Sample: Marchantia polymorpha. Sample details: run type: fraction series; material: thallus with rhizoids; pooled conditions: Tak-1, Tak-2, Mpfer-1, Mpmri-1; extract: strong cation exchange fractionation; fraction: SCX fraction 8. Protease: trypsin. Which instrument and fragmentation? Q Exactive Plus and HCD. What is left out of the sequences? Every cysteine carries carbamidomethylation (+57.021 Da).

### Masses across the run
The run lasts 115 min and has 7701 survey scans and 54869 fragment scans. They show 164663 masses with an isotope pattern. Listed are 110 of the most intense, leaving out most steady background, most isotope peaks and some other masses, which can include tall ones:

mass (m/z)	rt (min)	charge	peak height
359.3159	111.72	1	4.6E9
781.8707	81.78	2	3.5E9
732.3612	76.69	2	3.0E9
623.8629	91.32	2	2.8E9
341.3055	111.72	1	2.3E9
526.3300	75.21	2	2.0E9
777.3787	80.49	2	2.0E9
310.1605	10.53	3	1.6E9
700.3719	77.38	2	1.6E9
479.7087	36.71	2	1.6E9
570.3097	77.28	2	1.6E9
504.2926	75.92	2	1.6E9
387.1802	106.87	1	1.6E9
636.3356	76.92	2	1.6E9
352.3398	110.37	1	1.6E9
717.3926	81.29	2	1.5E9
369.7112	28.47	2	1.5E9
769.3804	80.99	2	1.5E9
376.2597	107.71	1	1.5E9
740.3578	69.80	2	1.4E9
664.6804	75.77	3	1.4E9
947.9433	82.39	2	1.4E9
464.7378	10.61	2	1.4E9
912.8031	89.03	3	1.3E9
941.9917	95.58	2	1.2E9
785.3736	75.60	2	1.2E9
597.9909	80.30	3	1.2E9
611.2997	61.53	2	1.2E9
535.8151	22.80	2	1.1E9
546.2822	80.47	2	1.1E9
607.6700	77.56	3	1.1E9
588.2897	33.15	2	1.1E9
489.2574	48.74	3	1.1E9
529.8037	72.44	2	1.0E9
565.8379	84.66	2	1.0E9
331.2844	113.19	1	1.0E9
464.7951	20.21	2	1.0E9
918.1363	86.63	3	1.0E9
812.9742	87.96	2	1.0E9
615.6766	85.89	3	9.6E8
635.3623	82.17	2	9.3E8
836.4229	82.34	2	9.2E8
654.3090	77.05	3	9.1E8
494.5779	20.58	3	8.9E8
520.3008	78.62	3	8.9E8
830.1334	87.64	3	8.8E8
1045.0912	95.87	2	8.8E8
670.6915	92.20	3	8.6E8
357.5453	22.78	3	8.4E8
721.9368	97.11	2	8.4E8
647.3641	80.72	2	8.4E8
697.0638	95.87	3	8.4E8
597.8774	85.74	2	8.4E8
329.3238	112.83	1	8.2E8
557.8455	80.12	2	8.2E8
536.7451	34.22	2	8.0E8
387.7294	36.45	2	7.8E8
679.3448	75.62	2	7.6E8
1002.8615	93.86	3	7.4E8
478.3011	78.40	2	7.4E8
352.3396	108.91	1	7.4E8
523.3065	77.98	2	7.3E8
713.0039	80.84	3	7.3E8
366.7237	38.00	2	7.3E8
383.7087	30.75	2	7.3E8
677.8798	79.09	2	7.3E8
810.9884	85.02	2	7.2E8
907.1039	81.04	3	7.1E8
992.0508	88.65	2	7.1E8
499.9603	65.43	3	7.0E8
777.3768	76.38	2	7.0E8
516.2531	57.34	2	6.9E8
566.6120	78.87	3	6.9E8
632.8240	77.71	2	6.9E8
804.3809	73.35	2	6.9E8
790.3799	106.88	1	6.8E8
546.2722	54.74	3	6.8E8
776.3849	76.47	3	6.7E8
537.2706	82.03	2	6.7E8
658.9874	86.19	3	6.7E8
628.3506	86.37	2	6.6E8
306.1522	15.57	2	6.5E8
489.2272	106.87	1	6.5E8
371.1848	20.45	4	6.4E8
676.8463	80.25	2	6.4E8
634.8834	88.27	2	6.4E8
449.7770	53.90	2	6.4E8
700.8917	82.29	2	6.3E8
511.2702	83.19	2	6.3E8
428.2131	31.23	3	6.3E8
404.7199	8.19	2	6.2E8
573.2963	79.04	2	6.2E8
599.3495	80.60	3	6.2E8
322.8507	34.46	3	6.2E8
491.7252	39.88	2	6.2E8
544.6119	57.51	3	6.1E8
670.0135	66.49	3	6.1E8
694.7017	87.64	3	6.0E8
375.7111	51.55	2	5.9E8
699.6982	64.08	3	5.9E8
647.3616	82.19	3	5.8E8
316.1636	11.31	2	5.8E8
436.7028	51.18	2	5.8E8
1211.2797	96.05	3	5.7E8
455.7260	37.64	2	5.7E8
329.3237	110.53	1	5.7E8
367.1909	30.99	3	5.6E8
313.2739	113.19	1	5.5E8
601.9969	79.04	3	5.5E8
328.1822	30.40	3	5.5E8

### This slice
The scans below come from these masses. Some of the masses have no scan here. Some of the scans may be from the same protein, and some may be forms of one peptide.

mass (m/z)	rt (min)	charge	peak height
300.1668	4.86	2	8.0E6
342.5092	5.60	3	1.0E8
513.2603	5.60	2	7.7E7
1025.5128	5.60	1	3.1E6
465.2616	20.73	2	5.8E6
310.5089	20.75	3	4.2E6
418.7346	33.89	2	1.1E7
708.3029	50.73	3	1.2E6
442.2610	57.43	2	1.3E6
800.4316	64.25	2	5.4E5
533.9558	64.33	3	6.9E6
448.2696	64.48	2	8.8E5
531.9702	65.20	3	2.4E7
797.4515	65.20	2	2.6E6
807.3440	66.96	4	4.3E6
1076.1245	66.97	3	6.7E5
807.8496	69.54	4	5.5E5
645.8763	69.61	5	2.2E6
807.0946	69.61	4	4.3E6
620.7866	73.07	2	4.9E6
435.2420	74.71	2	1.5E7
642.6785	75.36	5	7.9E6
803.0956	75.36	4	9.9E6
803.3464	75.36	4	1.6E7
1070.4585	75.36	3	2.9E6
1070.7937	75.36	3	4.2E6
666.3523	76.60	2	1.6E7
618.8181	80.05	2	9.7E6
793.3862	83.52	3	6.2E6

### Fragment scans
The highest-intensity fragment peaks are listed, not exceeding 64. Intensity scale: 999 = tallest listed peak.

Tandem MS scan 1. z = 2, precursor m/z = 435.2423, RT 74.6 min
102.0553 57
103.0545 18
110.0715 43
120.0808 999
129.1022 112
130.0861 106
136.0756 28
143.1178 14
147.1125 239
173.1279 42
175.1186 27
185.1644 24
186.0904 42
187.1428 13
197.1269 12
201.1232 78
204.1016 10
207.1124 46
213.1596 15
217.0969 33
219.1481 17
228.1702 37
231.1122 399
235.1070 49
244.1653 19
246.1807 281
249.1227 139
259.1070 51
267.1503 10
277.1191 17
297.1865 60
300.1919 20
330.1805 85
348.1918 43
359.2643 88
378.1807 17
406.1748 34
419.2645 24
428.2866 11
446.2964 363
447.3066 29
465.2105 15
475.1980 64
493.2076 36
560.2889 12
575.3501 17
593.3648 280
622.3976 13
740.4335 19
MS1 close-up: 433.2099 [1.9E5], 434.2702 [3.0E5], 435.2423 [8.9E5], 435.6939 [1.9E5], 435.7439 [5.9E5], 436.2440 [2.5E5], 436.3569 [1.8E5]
Candidate: EFFSIVK, probability 0.99
Source protein: Thioredoxin domain-containing protein (AXG93_4874s1090, A0A176WHW9)
Peak annotations:
- y1, 147.1125
- y2, 246.1807
- y3, 359.2643
- y4, 446.2964
- y5, 593.3648
- y5++, 297.1865
- y6, 740.4335
- b2, 277.1191
- y1-H2O, 129.1022
- y1-NH3, 130.0861
- y2-H2O, 228.1702
- y4-H2O, 428.2866
- y5-H2O, 575.3501
- b2-H2O, 259.1070
- b3-H2O, 406.1748
- b4-H2O, 493.2076
- a1, 102.0553
- a2, 249.1227
- int. SI-CO, 173.1279
- int. IV-CO, 185.1644
- int. SI, 201.1232
- int. FS-CO, 207.1124
- int. IV, 213.1596
- int. FS-H2O, 217.0969
- int. FS, 235.1070
- int. SIV, 300.1919
- int. FSI-H2O, 330.1805
- int. FSI, 348.1918
- imm F, 120.0808

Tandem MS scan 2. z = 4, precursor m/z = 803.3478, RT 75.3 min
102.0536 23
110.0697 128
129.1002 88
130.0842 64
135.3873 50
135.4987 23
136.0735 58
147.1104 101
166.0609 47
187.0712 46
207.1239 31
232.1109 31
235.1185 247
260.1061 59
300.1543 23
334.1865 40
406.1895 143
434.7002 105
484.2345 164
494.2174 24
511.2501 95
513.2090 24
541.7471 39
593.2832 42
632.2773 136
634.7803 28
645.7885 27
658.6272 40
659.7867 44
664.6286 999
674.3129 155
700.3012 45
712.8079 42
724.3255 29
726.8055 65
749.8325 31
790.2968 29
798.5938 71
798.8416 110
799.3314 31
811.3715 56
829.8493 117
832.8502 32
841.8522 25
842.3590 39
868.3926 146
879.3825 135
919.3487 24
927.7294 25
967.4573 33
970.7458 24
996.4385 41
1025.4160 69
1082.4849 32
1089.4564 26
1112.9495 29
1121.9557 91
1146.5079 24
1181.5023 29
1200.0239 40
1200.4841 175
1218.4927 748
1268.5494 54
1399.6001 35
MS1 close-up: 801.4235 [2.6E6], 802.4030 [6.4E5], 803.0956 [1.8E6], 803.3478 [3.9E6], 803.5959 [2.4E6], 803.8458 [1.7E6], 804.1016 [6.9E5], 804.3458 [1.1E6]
Candidate: EGLEEEMERDPHVCVMGEDVGHYGGSYK selected as M+1, probability 0.98
Source protein: pyruvate dehydrogenase (acetyl-transferring) (AXG93_1112s1030, A0A176WAH0)
Peak annotations:
- y1, 147.1104
- y5, 511.2501
- y6, 674.3129
- y7, 811.3715
- y7++, 406.1895
- y8, 868.3926
- y8++, 434.7002
- y9, 967.4573
- y9++, 484.2345
- y10, 1082.4849
- y10++, 541.7471
- y12, 1268.5494
- y12++, 634.7803
- y13, 1399.6001
- y13++, 700.3012
- y14++, 749.8325
- y15++, 829.8493
- y16++, 879.3825
- y17+++, 632.2773
- y18++, 996.4385
- y18+++, 664.6286
- y24+++, 927.7294
- y25+++, 970.7458
- b2, 187.0712
- b3, 300.1543
- b10, 1218.4927
- b12++, 726.8055
- b19++, 1121.9557
- y1-NH3, 130.0842
- b10-H2O, 1200.4841
- b19-H2O++, 1112.9495
- a1, 102.0536
- parent-H2O++++, 798.5938
- parent-NH3++++, 798.8416
- int. PH-CO, 207.1239
- int. VC-CO, 232.1109
- int. PH, 235.1185
- int. VC, 260.1061
- int. PHV, 334.1865
- int. PHVC, 494.2174
- int. PHVCV, 593.2832
- int. PHVCVM, 724.3255
- imm H, 110.0697
- imm Y, 136.0735

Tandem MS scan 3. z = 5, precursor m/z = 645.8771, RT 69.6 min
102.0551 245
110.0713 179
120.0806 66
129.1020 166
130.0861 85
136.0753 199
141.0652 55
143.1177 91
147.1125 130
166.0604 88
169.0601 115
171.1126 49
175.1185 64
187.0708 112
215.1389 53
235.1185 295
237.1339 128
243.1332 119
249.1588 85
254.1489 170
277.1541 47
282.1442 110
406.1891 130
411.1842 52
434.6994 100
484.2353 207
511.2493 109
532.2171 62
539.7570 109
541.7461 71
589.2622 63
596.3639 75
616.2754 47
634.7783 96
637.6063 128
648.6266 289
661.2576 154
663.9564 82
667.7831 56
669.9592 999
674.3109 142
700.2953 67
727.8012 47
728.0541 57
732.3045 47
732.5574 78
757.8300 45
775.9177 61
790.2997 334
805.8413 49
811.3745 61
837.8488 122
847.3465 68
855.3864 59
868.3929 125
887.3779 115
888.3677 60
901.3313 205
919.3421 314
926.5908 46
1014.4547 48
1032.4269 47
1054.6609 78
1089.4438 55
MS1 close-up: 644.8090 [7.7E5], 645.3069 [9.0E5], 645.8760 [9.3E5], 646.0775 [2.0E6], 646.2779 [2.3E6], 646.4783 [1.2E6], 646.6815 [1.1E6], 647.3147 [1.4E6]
Candidate: EGLEEEMERDPHVCVM[+15.9949]GEDVGHYGGSYK, probability 0.95
Source protein: pyruvate dehydrogenase (acetyl-transferring) (AXG93_1112s1030, A0A176WAH0)
Peak annotations:
- y1, 147.1125
- y5, 511.2493
- y6, 674.3109
- y7, 811.3745
- y7++, 406.1891
- y8, 868.3929
- y8++, 434.6994
- y9++, 484.2353
- y10++, 541.7461
- y12++, 634.7783
- y14++, 757.8300
- y15++, 837.8488
- y16++, 887.3779
- y17+++, 637.6063
- y18+++, 669.9592
- b2, 187.0708
- y1-H2O, 129.1020
- y1-NH3, 130.0861
- y15-CH4SO++, 805.8413
- b2-H2O, 169.0601
- b3-H2O, 282.1442
- b4-H2O, 411.1842
- b14-H2O++, 847.3465
- a1, 102.0551
- int. GL-CO, 143.1177
- int. GL, 171.1126
- int. LE-CO, 215.1389
- int. PH, 235.1185
- int. HV, 237.1339
- int. LE, 243.1332
- int. MERD, 532.2171
- imm H, 110.0713
- imm Y, 136.0753

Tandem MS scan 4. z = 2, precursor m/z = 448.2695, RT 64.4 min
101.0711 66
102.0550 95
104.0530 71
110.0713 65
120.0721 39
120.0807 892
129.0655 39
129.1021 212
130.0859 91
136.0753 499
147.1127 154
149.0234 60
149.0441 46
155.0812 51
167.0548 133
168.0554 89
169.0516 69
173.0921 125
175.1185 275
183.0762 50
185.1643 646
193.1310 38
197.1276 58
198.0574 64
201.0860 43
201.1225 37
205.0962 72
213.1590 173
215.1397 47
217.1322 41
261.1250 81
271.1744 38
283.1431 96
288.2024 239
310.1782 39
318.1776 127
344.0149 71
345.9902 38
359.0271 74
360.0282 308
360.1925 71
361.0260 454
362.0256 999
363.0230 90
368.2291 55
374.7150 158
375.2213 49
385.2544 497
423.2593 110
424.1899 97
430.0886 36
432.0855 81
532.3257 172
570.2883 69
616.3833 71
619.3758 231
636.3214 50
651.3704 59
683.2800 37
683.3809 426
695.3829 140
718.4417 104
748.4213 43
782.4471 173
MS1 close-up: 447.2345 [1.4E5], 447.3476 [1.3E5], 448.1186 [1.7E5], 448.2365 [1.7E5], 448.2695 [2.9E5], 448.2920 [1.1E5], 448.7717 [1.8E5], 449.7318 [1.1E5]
Candidate: IVIM[+15.9949]YLK, probability 0.99
Source protein: Uncharacterized protein (Mp_3g13170, A0AAF6B0B6)
Peak annotations:
- y1, 147.1127
- y3, 423.2593
- y4, 570.2883
- y5, 683.3809
- y6, 782.4471
- b2, 213.1590
- y1-H2O, 129.1021
- y1-NH3, 130.0859
- y5-CH4SO, 619.3758
- a2, 185.1643
- int. VIM[+15.9949], 360.1925
- int. IM[+15.9949]Y, 424.1899
- imm M, 104.0530
- imm Y, 136.0753

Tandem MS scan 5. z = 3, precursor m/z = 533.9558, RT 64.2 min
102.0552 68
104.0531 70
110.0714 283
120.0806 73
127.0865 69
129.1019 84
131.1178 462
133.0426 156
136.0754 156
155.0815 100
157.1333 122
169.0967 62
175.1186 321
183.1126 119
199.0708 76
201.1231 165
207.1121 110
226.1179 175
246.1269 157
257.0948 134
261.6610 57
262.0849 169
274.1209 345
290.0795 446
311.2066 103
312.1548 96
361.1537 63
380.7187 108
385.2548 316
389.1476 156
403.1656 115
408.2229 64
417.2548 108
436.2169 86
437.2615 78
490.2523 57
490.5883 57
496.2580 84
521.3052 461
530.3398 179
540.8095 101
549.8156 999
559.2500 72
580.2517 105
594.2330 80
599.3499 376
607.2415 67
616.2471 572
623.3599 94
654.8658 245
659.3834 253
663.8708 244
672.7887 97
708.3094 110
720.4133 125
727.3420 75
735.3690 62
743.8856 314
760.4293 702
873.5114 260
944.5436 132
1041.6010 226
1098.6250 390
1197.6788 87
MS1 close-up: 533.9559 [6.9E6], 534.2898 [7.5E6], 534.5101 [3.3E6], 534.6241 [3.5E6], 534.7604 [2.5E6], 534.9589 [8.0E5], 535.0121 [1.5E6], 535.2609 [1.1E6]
Candidate: ICEVGPALTELNKR, probability 0.99
Source protein: Zeta-carotene desaturase (Mp_5g14090, A0AAF6BI68)
Peak annotations:
- y1, 175.1186
- y3, 417.2548
- y4, 530.3398
- y5, 659.3834
- y6, 760.4293
- y6++, 380.7187
- y7, 873.5114
- y7++, 437.2615
- y8, 944.5436
- y9, 1041.6010
- y9++, 521.3052
- y10, 1098.6250
- y10++, 549.8156
- y11++, 599.3499
- y12++, 663.8708
- y13++, 743.8856
- y13+++, 496.2580
- b2, 274.1209
- b3, 403.1656
- b5, 559.2500
- b7, 727.3420
- y10-H2O++, 540.8095
- y12-H2O++, 654.8658
- y13-NH3++, 735.3690
- a2, 246.1269
- int. GP-CO, 127.0865
- int. GP, 155.0815
- int. PA, 169.0967
- int. GPA, 226.1179
- int. CE-CO, 262.0849
- int. CE, 290.0795
- int. CEV, 389.1476
- imm E, 102.0552
- imm C(cam), 133.0426

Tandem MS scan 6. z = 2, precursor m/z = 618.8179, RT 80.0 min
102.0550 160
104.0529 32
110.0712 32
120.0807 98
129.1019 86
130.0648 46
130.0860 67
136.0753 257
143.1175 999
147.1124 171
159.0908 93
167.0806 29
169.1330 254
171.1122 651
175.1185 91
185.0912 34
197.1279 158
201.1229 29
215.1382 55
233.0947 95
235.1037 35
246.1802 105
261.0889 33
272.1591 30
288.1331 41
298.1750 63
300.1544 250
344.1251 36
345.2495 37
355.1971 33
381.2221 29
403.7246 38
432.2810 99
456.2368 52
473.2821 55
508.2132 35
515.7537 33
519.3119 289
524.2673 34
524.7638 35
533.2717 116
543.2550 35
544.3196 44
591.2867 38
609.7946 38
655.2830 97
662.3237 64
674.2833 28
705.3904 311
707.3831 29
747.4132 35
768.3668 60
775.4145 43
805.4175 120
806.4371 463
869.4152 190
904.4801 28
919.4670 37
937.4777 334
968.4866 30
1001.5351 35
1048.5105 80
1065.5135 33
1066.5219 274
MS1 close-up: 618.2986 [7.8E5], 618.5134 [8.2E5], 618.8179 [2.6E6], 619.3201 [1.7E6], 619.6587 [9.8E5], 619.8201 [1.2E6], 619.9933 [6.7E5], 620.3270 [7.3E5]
Candidate: GLEMTWSSVVK, probability 0.99
Source protein: Zeta-carotene desaturase (Mp_5g14090, A0AAF6BI68)
Peak annotations:
- y1, 147.1124
- y2, 246.1802
- y3, 345.2495
- y4, 432.2810
- y5, 519.3119
- y6, 705.3904
- y7, 806.4371
- y7++, 403.7246
- y8, 937.4777
- y9, 1066.5219
- b2, 171.1122
- b3, 300.1544
- y1-H2O, 129.1019
- y1-NH3, 130.0860
- y8-H2O, 919.4670
- y9-H2O, 1048.5105
- y9-H2O++, 524.7638
- a2, 143.1175
- a3, 272.1591
- int. MT, 233.0947
- int. EM, 261.0889
- int. TW, 288.1331
- imm E, 102.0550
- imm M, 104.0529
- imm W, 159.0908

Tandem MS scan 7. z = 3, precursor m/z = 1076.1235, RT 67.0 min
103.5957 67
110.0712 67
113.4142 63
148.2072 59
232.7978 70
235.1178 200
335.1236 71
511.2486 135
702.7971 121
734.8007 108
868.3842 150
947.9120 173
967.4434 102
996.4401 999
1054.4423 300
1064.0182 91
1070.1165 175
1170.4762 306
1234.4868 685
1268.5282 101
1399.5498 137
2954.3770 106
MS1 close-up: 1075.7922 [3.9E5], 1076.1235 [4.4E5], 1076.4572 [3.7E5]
Candidate: EGLEEEM[+15.9949]ERDPHVCVMGEDVGHYGGSYK selected as M+1, probability 0.60 or anything else, probability 0.40
Source protein: pyruvate dehydrogenase (acetyl-transferring) (AXG93_1112s1030, A0A176WAH0), if the peptide is right
Peak annotations:
- y5, 511.2486
- y8, 868.3842
- y17++, 947.9120
- y18++, 996.4401
- b10, 1234.4868
- b12++, 734.8007
- b20-H2O++, 1170.4762
- parent-NH3+++, 1070.1165
- int. PH, 235.1178
- imm H, 110.0712

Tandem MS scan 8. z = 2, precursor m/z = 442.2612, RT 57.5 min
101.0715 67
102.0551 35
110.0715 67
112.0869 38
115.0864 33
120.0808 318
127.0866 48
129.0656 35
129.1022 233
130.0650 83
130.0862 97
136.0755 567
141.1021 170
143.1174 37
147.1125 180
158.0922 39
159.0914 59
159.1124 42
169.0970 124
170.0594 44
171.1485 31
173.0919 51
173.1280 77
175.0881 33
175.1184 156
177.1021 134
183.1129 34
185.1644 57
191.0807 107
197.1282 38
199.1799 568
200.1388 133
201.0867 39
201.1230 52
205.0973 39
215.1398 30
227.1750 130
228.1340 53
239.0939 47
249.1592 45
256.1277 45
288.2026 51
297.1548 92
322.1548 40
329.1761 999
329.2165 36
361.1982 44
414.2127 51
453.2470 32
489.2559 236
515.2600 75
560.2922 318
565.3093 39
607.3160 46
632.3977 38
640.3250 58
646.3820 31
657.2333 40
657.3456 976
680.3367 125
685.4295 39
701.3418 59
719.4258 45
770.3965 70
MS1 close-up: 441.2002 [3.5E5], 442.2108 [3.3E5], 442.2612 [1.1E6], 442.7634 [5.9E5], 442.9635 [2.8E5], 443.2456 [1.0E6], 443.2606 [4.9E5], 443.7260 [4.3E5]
Candidate: LLPAQWR, probability 0.99
Source protein: Zeta-carotene desaturase (Mp_5g14090, A0AAF6BI68)
Peak annotations:
- y1, 175.1184
- y2, 361.1982
- y3, 489.2559
- y4, 560.2922
- y5, 657.3456
- y5++, 329.1761
- b2, 227.1750
- y1-NH3, 158.0922
- y5-NH3, 640.3250
- a2, 199.1799
- int. PA-CO, 141.1021
- int. PA, 169.0970
- int. PAQ, 297.1548
- imm Q, 101.0715
- imm R-NH3, 112.0869
- imm W, 159.0914

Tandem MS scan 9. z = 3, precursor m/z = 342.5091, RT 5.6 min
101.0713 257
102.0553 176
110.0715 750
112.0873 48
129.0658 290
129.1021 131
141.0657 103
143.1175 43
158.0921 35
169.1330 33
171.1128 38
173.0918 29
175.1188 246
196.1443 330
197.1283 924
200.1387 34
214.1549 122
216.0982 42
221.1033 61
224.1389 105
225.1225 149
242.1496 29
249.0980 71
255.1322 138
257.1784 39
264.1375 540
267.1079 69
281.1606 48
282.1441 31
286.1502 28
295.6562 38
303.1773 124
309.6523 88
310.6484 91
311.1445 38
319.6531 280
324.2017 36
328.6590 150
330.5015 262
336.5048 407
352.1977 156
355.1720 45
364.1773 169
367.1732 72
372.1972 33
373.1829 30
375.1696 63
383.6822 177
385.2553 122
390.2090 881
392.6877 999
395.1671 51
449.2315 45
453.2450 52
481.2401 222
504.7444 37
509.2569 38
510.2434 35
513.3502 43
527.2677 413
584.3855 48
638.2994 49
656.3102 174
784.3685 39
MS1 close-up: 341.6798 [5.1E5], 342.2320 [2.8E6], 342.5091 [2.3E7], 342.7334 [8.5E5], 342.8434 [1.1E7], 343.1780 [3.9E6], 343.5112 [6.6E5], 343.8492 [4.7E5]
Candidate: QLGAEHSQR, probability 0.99
Source protein: pyruvate dehydrogenase (acetyl-transferring) (AXG93_1112s1030, A0A176WAH0)
Peak annotations:
- y1, 175.1188
- y2, 303.1773
- y3, 390.2090
- y4, 527.2677
- y4++, 264.1375
- y5, 656.3102
- y5++, 328.6590
- y6++, 364.1773
- y7, 784.3685
- y7++, 392.6877
- y8++, 449.2315
- b2, 242.1496
- y1-NH3, 158.0921
- y2-NH3, 286.1502
- y3-H2O, 372.1972
- y3-NH3, 373.1829
- y4-H2O, 509.2569
- y4-NH3, 510.2434
- y4-H2O++, 255.1322
- y5-H2O, 638.2994
- y5-H2O++, 319.6531
- y6-H2O++, 355.1720
- y7-H2O++, 383.6822
- b2-H2O, 224.1389
- b2-NH3, 225.1225
- b3-H2O, 281.1606
- b3-NH3, 282.1441
- b4-H2O, 352.1977
- b5-H2O, 481.2401
- b6-H2O++, 309.6523
- a1, 101.0713
- a2, 214.1549
- parent-H2O+++, 336.5048
- int. GA, 129.0658
- int. LG-CO, 143.1175
- int. LG, 171.1128
- int. SQ, 216.0982
- int. EH-H2O, 249.0980
- int. EH, 267.1079
- int. GAEH, 395.1671
- imm E, 102.0553
- imm H, 110.0715
- imm R-NH3, 112.0873

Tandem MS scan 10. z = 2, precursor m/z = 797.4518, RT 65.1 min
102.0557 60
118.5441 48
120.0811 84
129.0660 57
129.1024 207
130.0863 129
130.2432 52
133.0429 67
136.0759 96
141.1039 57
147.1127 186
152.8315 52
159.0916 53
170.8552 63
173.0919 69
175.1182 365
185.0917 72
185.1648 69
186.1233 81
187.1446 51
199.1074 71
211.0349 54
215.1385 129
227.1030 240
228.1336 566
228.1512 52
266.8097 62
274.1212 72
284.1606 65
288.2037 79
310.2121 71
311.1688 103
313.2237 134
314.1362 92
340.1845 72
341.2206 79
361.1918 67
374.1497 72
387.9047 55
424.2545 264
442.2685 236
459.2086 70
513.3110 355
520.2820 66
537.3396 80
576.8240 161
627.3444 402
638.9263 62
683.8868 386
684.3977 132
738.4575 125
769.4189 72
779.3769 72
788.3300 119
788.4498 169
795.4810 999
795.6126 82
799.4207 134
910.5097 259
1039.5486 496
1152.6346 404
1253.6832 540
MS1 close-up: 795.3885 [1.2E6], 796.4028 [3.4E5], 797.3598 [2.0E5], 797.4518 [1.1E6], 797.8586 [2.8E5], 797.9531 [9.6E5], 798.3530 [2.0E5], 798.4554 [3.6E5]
Candidate: AGVITLEDGPKPQLR, probability 0.99
Source protein: Thioredoxin domain-containing protein (AXG93_4874s1090, A0A176WHW9)
Peak annotations:
- y1, 175.1182
- y2, 288.2037
- y4, 513.3110
- y6, 738.4575
- y7, 795.4810
- y8, 910.5097
- y9, 1039.5486
- y9++, 520.2820
- y10, 1152.6346
- y10++, 576.8240
- y11, 1253.6832
- y11++, 627.3444
- y12++, 683.8868
- b2, 129.0660
- b3, 228.1336
- b4, 341.2206
- b5, 442.2685
- b7, 684.3977
- b8, 799.4207
- b5-H2O, 424.2545
- b6-H2O, 537.3396
- a4, 313.2237
- parent-H2O++, 788.4498
- int. IT-CO, 187.1446
- int. IT, 215.1385
- int. TLED, 459.2086
- imm E, 102.0557

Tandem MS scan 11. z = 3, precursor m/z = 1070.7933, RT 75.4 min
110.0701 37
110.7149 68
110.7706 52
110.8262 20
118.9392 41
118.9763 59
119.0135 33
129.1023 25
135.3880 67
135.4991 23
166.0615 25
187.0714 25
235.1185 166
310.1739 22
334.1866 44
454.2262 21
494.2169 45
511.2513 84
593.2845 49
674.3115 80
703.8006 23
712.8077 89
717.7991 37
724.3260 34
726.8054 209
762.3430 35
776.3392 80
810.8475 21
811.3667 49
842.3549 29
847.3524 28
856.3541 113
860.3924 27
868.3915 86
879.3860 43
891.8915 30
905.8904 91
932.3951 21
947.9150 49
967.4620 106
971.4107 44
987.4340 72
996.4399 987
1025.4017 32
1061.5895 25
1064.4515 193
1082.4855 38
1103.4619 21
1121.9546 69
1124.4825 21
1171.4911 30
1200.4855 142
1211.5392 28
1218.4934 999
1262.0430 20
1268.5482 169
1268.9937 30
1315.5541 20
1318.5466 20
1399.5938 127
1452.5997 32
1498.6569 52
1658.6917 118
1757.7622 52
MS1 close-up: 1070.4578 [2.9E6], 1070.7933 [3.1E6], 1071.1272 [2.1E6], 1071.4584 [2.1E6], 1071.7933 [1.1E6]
Candidate: EGLEEEMERDPHVCVMGEDVGHYGGSYK selected as M+1, probability 0.95
Source protein: pyruvate dehydrogenase (acetyl-transferring) (AXG93_1112s1030, A0A176WAH0)
Peak annotations:
- y2, 310.1739
- y4, 454.2262
- y5, 511.2513
- y6, 674.3115
- y7, 811.3667
- y8, 868.3915
- y9, 967.4620
- y10, 1082.4855
- y11, 1211.5392
- y12, 1268.5482
- y13, 1399.5938
- y14, 1498.6569
- y15, 1658.6917
- y16, 1757.7622
- y16++, 879.3860
- y17++, 947.9150
- y18++, 996.4399
- y22++, 1262.0430
- b2, 187.0714
- b9, 1103.4619
- b10, 1218.4934
- b11, 1315.5541
- b12, 1452.5997
- b12++, 726.8054
- b13++, 776.3392
- b14++, 856.3541
- b15++, 905.8904
- b16++, 971.4107
- b18++, 1064.4515
- b19++, 1121.9546
- b20++, 1171.4911
- y1-H2O, 129.1023
- y5-NH3, 494.2169
- y18-H2O++, 987.4340
- b10-H2O, 1200.4855
- b12-H2O++, 717.7991
- b14-H2O++, 847.3524
- int. PH, 235.1185
- int. PHV, 334.1866
- int. PHVCV, 593.2845
- int. PHVCVM, 724.3260
- imm H, 110.0701

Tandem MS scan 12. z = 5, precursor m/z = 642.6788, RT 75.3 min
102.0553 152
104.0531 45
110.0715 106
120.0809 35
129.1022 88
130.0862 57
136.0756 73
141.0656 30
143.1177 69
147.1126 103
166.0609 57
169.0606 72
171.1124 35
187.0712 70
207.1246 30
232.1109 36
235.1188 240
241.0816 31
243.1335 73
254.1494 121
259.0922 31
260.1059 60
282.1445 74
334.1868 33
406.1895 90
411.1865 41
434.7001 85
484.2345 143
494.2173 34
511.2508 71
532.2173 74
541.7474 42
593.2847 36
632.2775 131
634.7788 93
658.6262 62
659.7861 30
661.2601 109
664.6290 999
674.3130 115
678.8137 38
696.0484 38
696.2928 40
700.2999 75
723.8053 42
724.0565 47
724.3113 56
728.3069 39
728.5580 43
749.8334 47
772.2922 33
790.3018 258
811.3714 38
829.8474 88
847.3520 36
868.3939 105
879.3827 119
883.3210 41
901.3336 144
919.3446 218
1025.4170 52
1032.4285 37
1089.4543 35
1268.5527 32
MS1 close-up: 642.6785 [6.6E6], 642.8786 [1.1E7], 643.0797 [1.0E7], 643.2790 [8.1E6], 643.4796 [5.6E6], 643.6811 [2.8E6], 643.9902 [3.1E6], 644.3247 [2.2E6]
Against scan 3, this peptide measures about 15.99 Da lighter. Recurring here: that scan's y6, y7, y7++, y8, y8++, y9++, y10++ and y12++. Shifted by that mass, divided by the ion's charge: that scan's y14++ to 749.8334, y15++ to 829.8474, y16++ to 879.3827, y17+++ to 632.2775, y18+++ to 664.6290.
Candidate: EGLEEEMERDPHVCVMGEDVGHYGGSYK, probability 0.99
Source protein: pyruvate dehydrogenase (acetyl-transferring) (AXG93_1112s1030, A0A176WAH0)
Peak annotations:
- y1, 147.1126
- y5, 511.2508
- y6, 674.3130
- y7, 811.3714
- y7++, 406.1895
- y8, 868.3939
- y8++, 434.7001
- y9++, 484.2345
- y10++, 541.7474
- y12, 1268.5527
- y12++, 634.7788
- y13++, 700.2999
- y14++, 749.8334
- y15++, 829.8474
- y16++, 879.3827
- y17+++, 632.2775
- y18+++, 664.6290
- b2, 187.0712
- y1-H2O, 129.1022
- y1-NH3, 130.0862
- b2-H2O, 169.0606
- b3-H2O, 282.1445
- b4-H2O, 411.1865
- b14-H2O++, 847.3520
- a1, 102.0553
- int. GL-CO, 143.1177
- int. GL, 171.1124
- int. PH-CO, 207.1246
- int. VC-CO, 232.1109
- int. PH, 235.1188
- int. EE-H2O, 241.0816
- int. LE, 243.1335
- int. EE, 259.0922
- int. VC, 260.1059
- int. PHV, 334.1868
- int. PHVC, 494.2173
- int. MERD, 532.2173
- int. PHVCV, 593.2847
- imm M, 104.0531
- imm H, 110.0715
- imm Y, 136.0756

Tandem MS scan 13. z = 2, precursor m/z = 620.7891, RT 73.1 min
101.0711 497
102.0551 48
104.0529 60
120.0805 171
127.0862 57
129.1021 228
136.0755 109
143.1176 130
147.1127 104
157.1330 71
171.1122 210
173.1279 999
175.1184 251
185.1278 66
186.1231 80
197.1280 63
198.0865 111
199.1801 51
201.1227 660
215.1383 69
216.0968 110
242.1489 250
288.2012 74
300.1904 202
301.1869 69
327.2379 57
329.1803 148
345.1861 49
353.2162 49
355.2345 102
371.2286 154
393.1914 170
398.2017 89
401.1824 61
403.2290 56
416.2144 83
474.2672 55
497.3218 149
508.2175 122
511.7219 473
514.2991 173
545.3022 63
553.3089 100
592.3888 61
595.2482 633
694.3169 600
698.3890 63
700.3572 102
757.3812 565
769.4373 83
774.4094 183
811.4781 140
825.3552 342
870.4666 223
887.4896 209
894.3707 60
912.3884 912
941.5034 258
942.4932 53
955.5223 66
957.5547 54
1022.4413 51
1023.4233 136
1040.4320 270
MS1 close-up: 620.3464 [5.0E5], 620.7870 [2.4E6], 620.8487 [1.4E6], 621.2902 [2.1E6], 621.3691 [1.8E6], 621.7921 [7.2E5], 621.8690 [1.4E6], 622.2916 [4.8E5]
Candidate: SLQSMVSDMSR, probability 0.99
Source protein: Zeta-carotene desaturase (Mp_5g14090, A0AAF6BI68)
Peak annotations:
- y1, 175.1184
- y3, 393.1914
- y4, 508.2175
- y5, 595.2482
- y6, 694.3169
- y7, 825.3552
- y8, 912.3884
- b2, 201.1227
- b3, 329.1803
- b4, 416.2144
- y8-H2O, 894.3707
- y9-H2O, 1022.4413
- y9-NH3, 1023.4233
- y9-H2O++, 511.7219
- b4-H2O, 398.2017
- a2, 173.1279
- a3, 301.1869
- int. QS-H2O, 198.0865
- int. QS, 216.0968
- int. LQ, 242.1489
- imm Q, 101.0711
- imm M, 104.0529

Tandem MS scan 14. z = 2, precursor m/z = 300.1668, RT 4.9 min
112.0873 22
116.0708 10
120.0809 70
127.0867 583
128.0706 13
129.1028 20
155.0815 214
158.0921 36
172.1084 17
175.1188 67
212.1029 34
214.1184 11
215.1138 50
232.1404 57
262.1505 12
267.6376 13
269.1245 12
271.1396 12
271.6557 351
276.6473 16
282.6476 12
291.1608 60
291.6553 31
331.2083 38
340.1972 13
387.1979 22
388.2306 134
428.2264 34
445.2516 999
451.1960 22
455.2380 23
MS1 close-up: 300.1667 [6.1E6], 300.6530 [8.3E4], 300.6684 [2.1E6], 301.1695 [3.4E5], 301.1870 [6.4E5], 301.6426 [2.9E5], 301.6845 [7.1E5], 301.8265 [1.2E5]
Candidate: GPGGVGR, probability 0.99
Source protein: pyruvate dehydrogenase (acetyl-transferring) (AXG93_1112s1030, A0A176WAH0)
Peak annotations:
- y1, 175.1188
- y2, 232.1404
- y3, 331.2083
- y4, 388.2306
- y5, 445.2516
- y6++, 271.6557
- b2, 155.0815
- b3, 212.1029
- b4, 269.1245
- y1-NH3, 158.0921
- y2-NH3, 215.1138
- y5-NH3, 428.2264
- a2, 127.0867
- parent-H2O++, 291.1608
- parent-NH3++, 291.6553
- int. GGV, 214.1184
- int. GGVG, 271.1396
- imm R-NH3, 112.0873

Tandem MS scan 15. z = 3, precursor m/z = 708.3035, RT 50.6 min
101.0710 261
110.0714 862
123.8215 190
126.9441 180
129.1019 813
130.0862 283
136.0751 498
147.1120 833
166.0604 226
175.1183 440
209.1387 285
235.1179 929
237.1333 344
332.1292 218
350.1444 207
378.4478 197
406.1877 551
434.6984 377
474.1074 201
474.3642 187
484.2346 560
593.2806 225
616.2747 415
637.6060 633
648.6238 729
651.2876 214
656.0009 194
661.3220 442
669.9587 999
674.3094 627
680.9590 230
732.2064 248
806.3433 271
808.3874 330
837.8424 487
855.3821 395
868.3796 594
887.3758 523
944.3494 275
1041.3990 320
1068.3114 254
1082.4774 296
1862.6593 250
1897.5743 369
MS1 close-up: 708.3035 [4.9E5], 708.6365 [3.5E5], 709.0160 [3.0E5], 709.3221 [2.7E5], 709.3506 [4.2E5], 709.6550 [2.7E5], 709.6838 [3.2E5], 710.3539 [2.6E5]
Relative to scan 3, the neutral mass is about 1102.46 Da lighter. The peaks in common include scan 3's y6, y7++, y8++, y9++, y15++, y16++, y17+++ and y18+++.
Candidate: DPHVCVM[+15.9949]GEDVGHYGGSYK, probability 0.90
Source protein: pyruvate dehydrogenase (acetyl-transferring) (AXG93_1112s1030, A0A176WAH0)
Peak annotations:
- y1, 147.1120
- y6, 674.3094
- y7++, 406.1877
- y8++, 434.6984
- y9++, 484.2346
- y10, 1082.4774
- y15++, 837.8424
- y16++, 887.3758
- y17+++, 637.6060
- y18+++, 669.9587
- b3, 350.1444
- b9, 1041.3990
- y1-H2O, 129.1019
- y1-NH3, 130.0862
- y16-CH4SO++, 855.3821
- b3-H2O, 332.1292
- int. HV-CO, 209.1387
- int. PH, 235.1179
- int. HV, 237.1333
- int. PHVCV, 593.2806
- imm H, 110.0714
- imm Y, 136.0751

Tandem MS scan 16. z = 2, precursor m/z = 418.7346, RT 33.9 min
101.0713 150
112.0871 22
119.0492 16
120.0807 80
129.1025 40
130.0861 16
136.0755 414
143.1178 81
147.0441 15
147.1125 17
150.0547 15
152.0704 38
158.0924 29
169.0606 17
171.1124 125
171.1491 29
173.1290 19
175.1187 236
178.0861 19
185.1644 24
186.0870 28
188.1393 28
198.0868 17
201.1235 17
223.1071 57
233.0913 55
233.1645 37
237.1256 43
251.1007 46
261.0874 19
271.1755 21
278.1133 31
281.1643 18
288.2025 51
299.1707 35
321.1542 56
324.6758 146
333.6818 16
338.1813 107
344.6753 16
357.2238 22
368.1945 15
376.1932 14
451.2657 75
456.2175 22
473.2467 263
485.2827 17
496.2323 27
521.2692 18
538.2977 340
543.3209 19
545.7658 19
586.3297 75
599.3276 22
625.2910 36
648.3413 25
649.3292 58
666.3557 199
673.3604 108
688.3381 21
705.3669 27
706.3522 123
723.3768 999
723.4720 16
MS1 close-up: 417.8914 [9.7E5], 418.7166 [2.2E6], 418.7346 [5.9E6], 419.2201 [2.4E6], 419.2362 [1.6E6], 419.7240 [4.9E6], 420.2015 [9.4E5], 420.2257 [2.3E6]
Candidate: IGQSLYR, probability 0.99
Source protein: Zeta-carotene desaturase (Mp_5g14090, A0AAF6BI68)
Peak annotations:
- y1, 175.1187
- y2, 338.1813
- y3, 451.2657
- y4, 538.2977
- y5, 666.3557
- y5++, 333.6818
- y6, 723.3768
- b2, 171.1124
- b3, 299.1707
- y1-NH3, 158.0924
- y2-NH3, 321.1542
- y4-NH3, 521.2692
- y5-H2O, 648.3413
- y5-NH3, 649.3292
- y5-H2O++, 324.6758
- y6-H2O, 705.3669
- y6-NH3, 706.3522
- b4-H2O, 368.1945
- a2, 143.1178
- a3, 271.1755
- int. SL-CO, 173.1290
- int. GQ, 186.0870
- int. SL, 201.1235
- imm Q, 101.0713
- imm R-NH3, 112.0871
- imm Y, 136.0755
Probable second peptide in the scan: YSLPNSR/2 at m/z 418.72, with b2 251.1007, y3 376.1932, y4 473.2467, y5 586.3297, y6 673.3604

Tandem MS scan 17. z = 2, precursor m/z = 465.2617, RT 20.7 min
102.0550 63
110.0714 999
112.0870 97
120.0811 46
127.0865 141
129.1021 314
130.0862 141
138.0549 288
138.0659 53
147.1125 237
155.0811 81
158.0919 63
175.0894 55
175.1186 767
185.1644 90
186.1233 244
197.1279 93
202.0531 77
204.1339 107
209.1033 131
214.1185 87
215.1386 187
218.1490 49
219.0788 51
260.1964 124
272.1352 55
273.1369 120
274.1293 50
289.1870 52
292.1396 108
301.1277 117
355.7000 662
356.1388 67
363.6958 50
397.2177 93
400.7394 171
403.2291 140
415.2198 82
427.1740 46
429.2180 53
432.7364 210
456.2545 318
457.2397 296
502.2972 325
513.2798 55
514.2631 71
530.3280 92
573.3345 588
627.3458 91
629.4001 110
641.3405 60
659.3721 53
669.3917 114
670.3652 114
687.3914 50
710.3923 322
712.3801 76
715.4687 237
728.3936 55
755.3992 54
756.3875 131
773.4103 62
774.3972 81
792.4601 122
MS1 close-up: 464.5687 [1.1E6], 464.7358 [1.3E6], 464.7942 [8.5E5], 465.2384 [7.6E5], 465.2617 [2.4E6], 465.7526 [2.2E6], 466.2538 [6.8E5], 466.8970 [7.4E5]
Candidate: HYVLQAAK, probability 0.99
Source protein: pyruvate dehydrogenase (acetyl-transferring) (AXG93_1112s1030, A0A176WAH0)
Peak annotations:
- y1, 147.1125
- y2, 218.1490
- y3, 289.1870
- y5, 530.3280
- y6, 629.4001
- y7, 792.4601
- b2, 301.1277
- b4, 513.2798
- b5, 641.3405
- b6, 712.3801
- y1-H2O, 129.1021
- y1-NH3, 130.0862
- a2, 273.1369
- parent-H2O++, 456.2545
- imm H, 110.0714
Probable second peptide in the scan: RDELIER/2 at m/z 465.75, with y1 175.1186, b2 272.1352, b4 514.2631, b5 627.3458, y5 659.3721, b6 756.3875, y6 774.3972

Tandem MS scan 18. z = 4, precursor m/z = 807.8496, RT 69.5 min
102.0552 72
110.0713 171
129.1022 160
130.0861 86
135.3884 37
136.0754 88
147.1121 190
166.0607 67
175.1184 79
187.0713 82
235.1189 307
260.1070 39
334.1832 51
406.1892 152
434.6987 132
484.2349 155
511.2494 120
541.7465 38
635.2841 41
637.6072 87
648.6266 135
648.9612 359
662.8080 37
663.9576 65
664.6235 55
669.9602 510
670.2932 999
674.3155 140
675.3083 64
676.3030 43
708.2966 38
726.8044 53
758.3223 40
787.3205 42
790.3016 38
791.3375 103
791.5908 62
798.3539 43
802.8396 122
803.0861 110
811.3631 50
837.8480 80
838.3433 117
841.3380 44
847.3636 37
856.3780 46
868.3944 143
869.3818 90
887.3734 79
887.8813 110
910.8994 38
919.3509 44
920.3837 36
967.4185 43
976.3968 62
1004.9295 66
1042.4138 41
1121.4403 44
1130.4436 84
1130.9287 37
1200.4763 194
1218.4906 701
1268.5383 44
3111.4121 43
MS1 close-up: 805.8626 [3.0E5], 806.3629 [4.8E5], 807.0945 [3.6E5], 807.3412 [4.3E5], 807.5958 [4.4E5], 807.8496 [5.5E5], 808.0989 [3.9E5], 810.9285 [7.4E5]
Candidate: EGLEEEMERDPHVCVM[+15.9949]GEDVGHYGGSYK selected as M+3, probability 0.98
Source protein: pyruvate dehydrogenase (acetyl-transferring) (AXG93_1112s1030, A0A176WAH0)
Peak annotations:
- y1, 147.1121
- y5, 511.2494
- y6, 674.3155
- y7, 811.3631
- y7++, 406.1892
- y8, 868.3944
- y8++, 434.6987
- y9++, 484.2349
- y10++, 541.7465
- y12, 1268.5383
- y13++, 708.2966
- y15++, 837.8480
- y16++, 887.3734
- y17+++, 637.6072
- y18+++, 669.9602
- b2, 187.0713
- b10, 1218.4906
- b12++, 726.8044
- y1-H2O, 129.1022
- y1-NH3, 130.0861
- b10-H2O, 1200.4763
- b19-NH3++, 1121.4403
- a1, 102.0552
- parent-NH3++++, 802.8396
- int. PH, 235.1189
- int. VC, 260.1070
- imm H, 110.0713
- imm Y, 136.0754
- y18+++ M+1, 670.2932
- parent-NH3++++ M+1, 803.0861
- y15++ M+1, 838.3433
- y16++ M+1, 887.8813

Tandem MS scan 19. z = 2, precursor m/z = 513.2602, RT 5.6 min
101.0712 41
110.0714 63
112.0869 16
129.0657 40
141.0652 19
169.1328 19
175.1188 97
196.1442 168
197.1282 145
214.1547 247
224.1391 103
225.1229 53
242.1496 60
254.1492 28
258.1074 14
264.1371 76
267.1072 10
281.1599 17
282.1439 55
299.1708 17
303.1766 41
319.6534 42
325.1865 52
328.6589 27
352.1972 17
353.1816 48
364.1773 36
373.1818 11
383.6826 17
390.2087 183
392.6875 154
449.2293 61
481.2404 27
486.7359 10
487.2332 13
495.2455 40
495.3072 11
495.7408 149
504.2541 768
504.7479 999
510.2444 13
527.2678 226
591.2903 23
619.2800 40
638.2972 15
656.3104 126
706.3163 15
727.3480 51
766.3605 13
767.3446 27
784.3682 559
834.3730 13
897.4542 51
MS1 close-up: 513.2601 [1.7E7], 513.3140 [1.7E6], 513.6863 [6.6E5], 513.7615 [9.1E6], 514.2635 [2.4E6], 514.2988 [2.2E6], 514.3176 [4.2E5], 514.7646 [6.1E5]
Same neutral mass as scan 9, at another charge and at about the same time. The peaks in common include that scan's y4, y4++, y5, y5++, y6++, y7, y7++ and y8++.
Candidate: QLGAEHSQR, probability 0.99
Source protein: pyruvate dehydrogenase (acetyl-transferring) (AXG93_1112s1030, A0A176WAH0)
Peak annotations:
- y1, 175.1188
- y2, 303.1766
- y3, 390.2087
- y4, 527.2678
- y4++, 264.1371
- y5, 656.3104
- y5++, 328.6589
- y6, 727.3480
- y6++, 364.1773
- y7, 784.3682
- y7++, 392.6875
- y8, 897.4542
- y8++, 449.2293
- b2, 242.1496
- b3, 299.1708
- y3-NH3, 373.1818
- y4-NH3, 510.2444
- y5-H2O, 638.2972
- y5-H2O++, 319.6534
- y7-H2O, 766.3605
- y7-NH3, 767.3446
- y7-H2O++, 383.6826
- b2-H2O, 224.1391
- b2-NH3, 225.1229
- b3-H2O, 281.1599
- b3-NH3, 282.1439
- b4-H2O, 352.1972
- b4-NH3, 353.1816
- b5-H2O, 481.2404
- b6-NH3, 619.2800
- b7-NH3, 706.3163
- b8-NH3, 834.3730
- a1, 101.0712
- a2, 214.1547
- parent-H2O++, 504.2541
- parent-NH3++, 504.7479
- int. GA, 129.0657
- int. GAE, 258.1074
- int. EH, 267.1072
- imm H, 110.0714
- imm R-NH3, 112.0869

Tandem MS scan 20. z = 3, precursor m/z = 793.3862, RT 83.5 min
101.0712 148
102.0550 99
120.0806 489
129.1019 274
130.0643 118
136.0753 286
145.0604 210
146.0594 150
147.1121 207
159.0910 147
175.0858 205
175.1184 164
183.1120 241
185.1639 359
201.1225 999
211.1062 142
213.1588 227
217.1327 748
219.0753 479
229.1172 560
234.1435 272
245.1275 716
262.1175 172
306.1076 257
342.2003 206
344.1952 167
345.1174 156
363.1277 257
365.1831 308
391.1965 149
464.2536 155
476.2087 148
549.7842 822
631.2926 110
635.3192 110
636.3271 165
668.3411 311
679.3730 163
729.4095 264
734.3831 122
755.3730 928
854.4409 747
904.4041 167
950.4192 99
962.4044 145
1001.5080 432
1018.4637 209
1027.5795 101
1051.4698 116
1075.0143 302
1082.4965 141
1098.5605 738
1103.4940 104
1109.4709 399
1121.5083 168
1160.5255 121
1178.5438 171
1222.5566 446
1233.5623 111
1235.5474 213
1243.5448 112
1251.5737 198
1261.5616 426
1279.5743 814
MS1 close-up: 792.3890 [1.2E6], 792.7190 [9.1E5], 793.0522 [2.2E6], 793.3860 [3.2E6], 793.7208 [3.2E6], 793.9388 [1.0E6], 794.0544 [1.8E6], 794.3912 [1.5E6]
Candidate: EVLYDRTEDGTPFVSGFVMSK selected as M+1, probability 0.99
Source protein: Zeta-carotene desaturase (Mp_5g14090, A0AAF6BI68)
Peak annotations:
- y1, 147.1121
- y2, 234.1435
- y3, 365.1831
- y4, 464.2536
- y6, 668.3411
- y7, 755.3730
- y8, 854.4409
- y9, 1001.5080
- y10, 1098.5605
- y10++, 549.7842
- y18++, 1018.4637
- y19++, 1075.0143
- b2, 229.1172
- b3, 342.2003
- b9, 1121.5083
- b11, 1279.5743
- y1-H2O, 129.1019
- b2-H2O, 211.1062
- b9-H2O, 1103.4940
- b10-H2O, 1160.5255
- b11-H2O, 1261.5616
- a1, 102.0550
- a2, 201.1225
- a11, 1251.5737
- int. SG, 145.0604
- int. VL-CO, 185.1639
- int. VL, 213.1588
- int. PF-CO, 217.1327
- int. PF, 245.1275
- int. PFV, 344.1952
- int. FVSG, 391.1965
- int. PFVSGF, 635.3192
- imm F, 120.0806
- imm Y, 136.0753
- int. PFVSGF M+1, 636.3271

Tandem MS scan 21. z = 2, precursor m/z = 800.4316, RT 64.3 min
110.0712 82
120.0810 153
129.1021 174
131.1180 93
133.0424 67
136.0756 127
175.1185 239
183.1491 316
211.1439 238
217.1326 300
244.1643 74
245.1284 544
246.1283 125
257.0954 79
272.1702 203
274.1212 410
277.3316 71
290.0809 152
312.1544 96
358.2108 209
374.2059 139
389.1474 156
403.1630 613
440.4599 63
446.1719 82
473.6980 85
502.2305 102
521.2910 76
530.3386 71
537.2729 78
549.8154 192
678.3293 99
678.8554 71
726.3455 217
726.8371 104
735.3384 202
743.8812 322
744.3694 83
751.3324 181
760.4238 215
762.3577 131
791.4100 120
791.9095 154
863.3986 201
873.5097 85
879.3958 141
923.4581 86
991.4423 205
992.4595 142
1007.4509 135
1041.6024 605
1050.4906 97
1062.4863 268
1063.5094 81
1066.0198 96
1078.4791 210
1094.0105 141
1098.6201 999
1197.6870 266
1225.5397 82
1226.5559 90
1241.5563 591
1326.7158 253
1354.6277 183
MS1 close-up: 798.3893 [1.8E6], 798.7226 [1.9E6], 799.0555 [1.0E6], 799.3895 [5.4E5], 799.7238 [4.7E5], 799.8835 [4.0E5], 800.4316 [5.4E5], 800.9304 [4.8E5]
Same neutral mass as scan 5, in a different charge state and at about the same time. Recurring here: scan 5's y1, y4, y6, y7, y9, y10, y10++ and y13++.
Candidate: ICEVGPALTELNKR, probability 0.99
Source protein: Zeta-carotene desaturase (Mp_5g14090, A0AAF6BI68)
Peak annotations:
- y1, 175.1185
- y4, 530.3386
- y6, 760.4238
- y7, 873.5097
- y9, 1041.6024
- y10, 1098.6201
- y10++, 549.8154
- y11, 1197.6870
- y12, 1326.7158
- y13++, 743.8812
- b2, 274.1212
- b3, 403.1630
- b4, 502.2305
- b9-H2O, 923.4581
- a2, 246.1283
- parent-H2O++, 791.4100
- parent-NH3++, 791.9095
- int. CEV, 389.1474
- imm C(cam), 133.0424

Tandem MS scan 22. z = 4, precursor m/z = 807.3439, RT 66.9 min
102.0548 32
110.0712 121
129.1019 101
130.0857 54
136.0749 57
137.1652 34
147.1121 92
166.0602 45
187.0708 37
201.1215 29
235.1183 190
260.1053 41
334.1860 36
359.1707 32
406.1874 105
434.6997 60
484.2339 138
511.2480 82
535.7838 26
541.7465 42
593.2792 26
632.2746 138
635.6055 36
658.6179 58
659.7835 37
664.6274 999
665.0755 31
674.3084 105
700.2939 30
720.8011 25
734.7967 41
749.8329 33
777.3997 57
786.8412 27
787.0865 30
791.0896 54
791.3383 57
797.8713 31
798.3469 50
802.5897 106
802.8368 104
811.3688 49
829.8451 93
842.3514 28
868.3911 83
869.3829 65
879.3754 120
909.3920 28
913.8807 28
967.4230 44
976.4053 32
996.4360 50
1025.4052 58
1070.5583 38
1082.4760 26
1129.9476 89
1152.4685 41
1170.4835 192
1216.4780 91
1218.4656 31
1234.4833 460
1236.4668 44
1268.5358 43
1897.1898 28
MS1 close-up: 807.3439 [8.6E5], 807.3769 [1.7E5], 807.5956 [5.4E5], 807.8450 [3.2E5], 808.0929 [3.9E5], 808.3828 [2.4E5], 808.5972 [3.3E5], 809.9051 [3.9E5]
Candidate: EGLEEEM[+15.9949]ERDPHVCVMGEDVGHYGGSYK selected as M+1, probability 0.95
Source protein: pyruvate dehydrogenase (acetyl-transferring) (AXG93_1112s1030, A0A176WAH0)
Peak annotations:
- y1, 147.1121
- y5, 511.2480
- y6, 674.3084
- y7, 811.3688
- y7++, 406.1874
- y8, 868.3911
- y8++, 434.6997
- y9++, 484.2339
- y10, 1082.4760
- y10++, 541.7465
- y12, 1268.5358
- y13++, 700.2939
- y14++, 749.8329
- y15++, 829.8451
- y16++, 879.3754
- y17+++, 632.2746
- y18++, 996.4360
- y18+++, 664.6274
- b2, 187.0708
- b10, 1234.4833
- b12++, 734.7967
- b15++, 913.8807
- b19++, 1129.9476
- y1-H2O, 129.1019
- y1-NH3, 130.0857
- b10-H2O, 1216.4780
- b20-H2O++, 1170.4835
- a1, 102.0548
- parent-CH4SO++++, 791.0896
- parent-H2O++++, 802.5897
- parent-NH3++++, 802.8368
- int. PH, 235.1183
- int. VC, 260.1053
- int. PHV, 334.1860
- int. VCV, 359.1707
- int. PHVCV, 593.2792
- imm H, 110.0712
- imm Y, 136.0749
- parent-CH4SO++++ M+1, 791.3383

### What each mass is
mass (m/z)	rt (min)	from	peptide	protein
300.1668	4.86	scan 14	GPGGVGR	pyruvate dehydrogenase (acetyl-transferring) (A0A176WAH0)
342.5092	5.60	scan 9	QLGAEHSQR	pyruvate dehydrogenase (acetyl-transferring) (A0A176WAH0)
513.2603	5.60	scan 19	QLGAEHSQR	pyruvate dehydrogenase (acetyl-transferring) (A0A176WAH0)
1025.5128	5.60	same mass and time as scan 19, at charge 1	QLGAEHSQR	pyruvate dehydrogenase (acetyl-transferring) (A0A176WAH0)
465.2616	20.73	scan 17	HYVLQAAK	pyruvate dehydrogenase (acetyl-transferring) (A0A176WAH0)
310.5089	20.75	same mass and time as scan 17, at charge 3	HYVLQAAK	pyruvate dehydrogenase (acetyl-transferring) (A0A176WAH0)
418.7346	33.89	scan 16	IGQSLYR	Zeta-carotene desaturase (A0AAF6BI68)
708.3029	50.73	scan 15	DPHVCVM[+15.9949]GEDVGHYGGSYK	pyruvate dehydrogenase (acetyl-transferring) (A0A176WAH0)
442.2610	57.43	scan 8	LLPAQWR	Zeta-carotene desaturase (A0AAF6BI68)
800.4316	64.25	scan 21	ICEVGPALTELNKR	Zeta-carotene desaturase (A0AAF6BI68)
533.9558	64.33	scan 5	ICEVGPALTELNKR	Zeta-carotene desaturase (A0AAF6BI68)
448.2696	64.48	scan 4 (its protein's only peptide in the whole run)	IVIM[+15.9949]YLK	Uncharacterized protein (A0AAF6B0B6) (rests on one peptide)
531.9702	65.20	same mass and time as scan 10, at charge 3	AGVITLEDGPKPQLR	Thioredoxin domain-containing protein (A0A176WHW9)
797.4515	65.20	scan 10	AGVITLEDGPKPQLR	Thioredoxin domain-containing protein (A0A176WHW9)
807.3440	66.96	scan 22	EGLEEEM[+15.9949]ERDPHVCVMGEDVGHYGGSYK selected as M+1	pyruvate dehydrogenase (acetyl-transferring) (A0A176WAH0)
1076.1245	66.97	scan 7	EGLEEEM[+15.9949]ERDPHVCVMGEDVGHYGGSYK selected as M+1 (uncertain)	pyruvate dehydrogenase (acetyl-transferring) (A0A176WAH0), if the peptide is right
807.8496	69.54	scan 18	EGLEEEMERDPHVCVM[+15.9949]GEDVGHYGGSYK selected as M+3	pyruvate dehydrogenase (acetyl-transferring) (A0A176WAH0)
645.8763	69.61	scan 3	EGLEEEMERDPHVCVM[+15.9949]GEDVGHYGGSYK	pyruvate dehydrogenase (acetyl-transferring) (A0A176WAH0)
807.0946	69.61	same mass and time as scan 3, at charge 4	EGLEEEMERDPHVCVM[+15.9949]GEDVGHYGGSYK	pyruvate dehydrogenase (acetyl-transferring) (A0A176WAH0)
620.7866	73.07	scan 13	SLQSMVSDMSR	Zeta-carotene desaturase (A0AAF6BI68)
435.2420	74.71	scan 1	EFFSIVK	Thioredoxin domain-containing protein (A0A176WHW9)
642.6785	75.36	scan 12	EGLEEEMERDPHVCVMGEDVGHYGGSYK	pyruvate dehydrogenase (acetyl-transferring) (A0A176WAH0)
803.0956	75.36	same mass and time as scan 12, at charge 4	EGLEEEMERDPHVCVMGEDVGHYGGSYK	pyruvate dehydrogenase (acetyl-transferring) (A0A176WAH0)
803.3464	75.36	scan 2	EGLEEEMERDPHVCVMGEDVGHYGGSYK selected as M+1	pyruvate dehydrogenase (acetyl-transferring) (A0A176WAH0)
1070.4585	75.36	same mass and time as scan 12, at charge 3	EGLEEEMERDPHVCVMGEDVGHYGGSYK	pyruvate dehydrogenase (acetyl-transferring) (A0A176WAH0)
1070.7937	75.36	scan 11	EGLEEEMERDPHVCVMGEDVGHYGGSYK selected as M+1	pyruvate dehydrogenase (acetyl-transferring) (A0A176WAH0)
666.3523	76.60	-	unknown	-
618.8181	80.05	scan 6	GLEMTWSSVVK	Zeta-carotene desaturase (A0AAF6BI68)
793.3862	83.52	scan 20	EVLYDRTEDGTPFVSGFVMSK selected as M+1	Zeta-carotene desaturase (A0AAF6BI68)

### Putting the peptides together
- Scans 1 and 10: 2 peptides of Thioredoxin domain-containing protein (AXG93_4874s1090, A0A176WHW9). These scans cover residues 78-84 and 178-192 of its 217 residues.
- Scans 2, 3, 9, 11, 12, 14, 15, 17, 18, 19 and 22: 5 peptides of pyruvate dehydrogenase (acetyl-transferring) (AXG93_1112s1030, A0A176WAH0). These scans cover residues 102-129, 207-222 and 304-311 of its 415 residues. Scan 7 may belong here too.
- Scans 5, 6, 8, 13, 16, 20 and 21: 6 peptides of Zeta-carotene desaturase (Mp_5g14090, A0AAF6BI68). These scans cover residues 66-76, 339-359, 383-389, 503-520 and 568-581 of its 608 residues.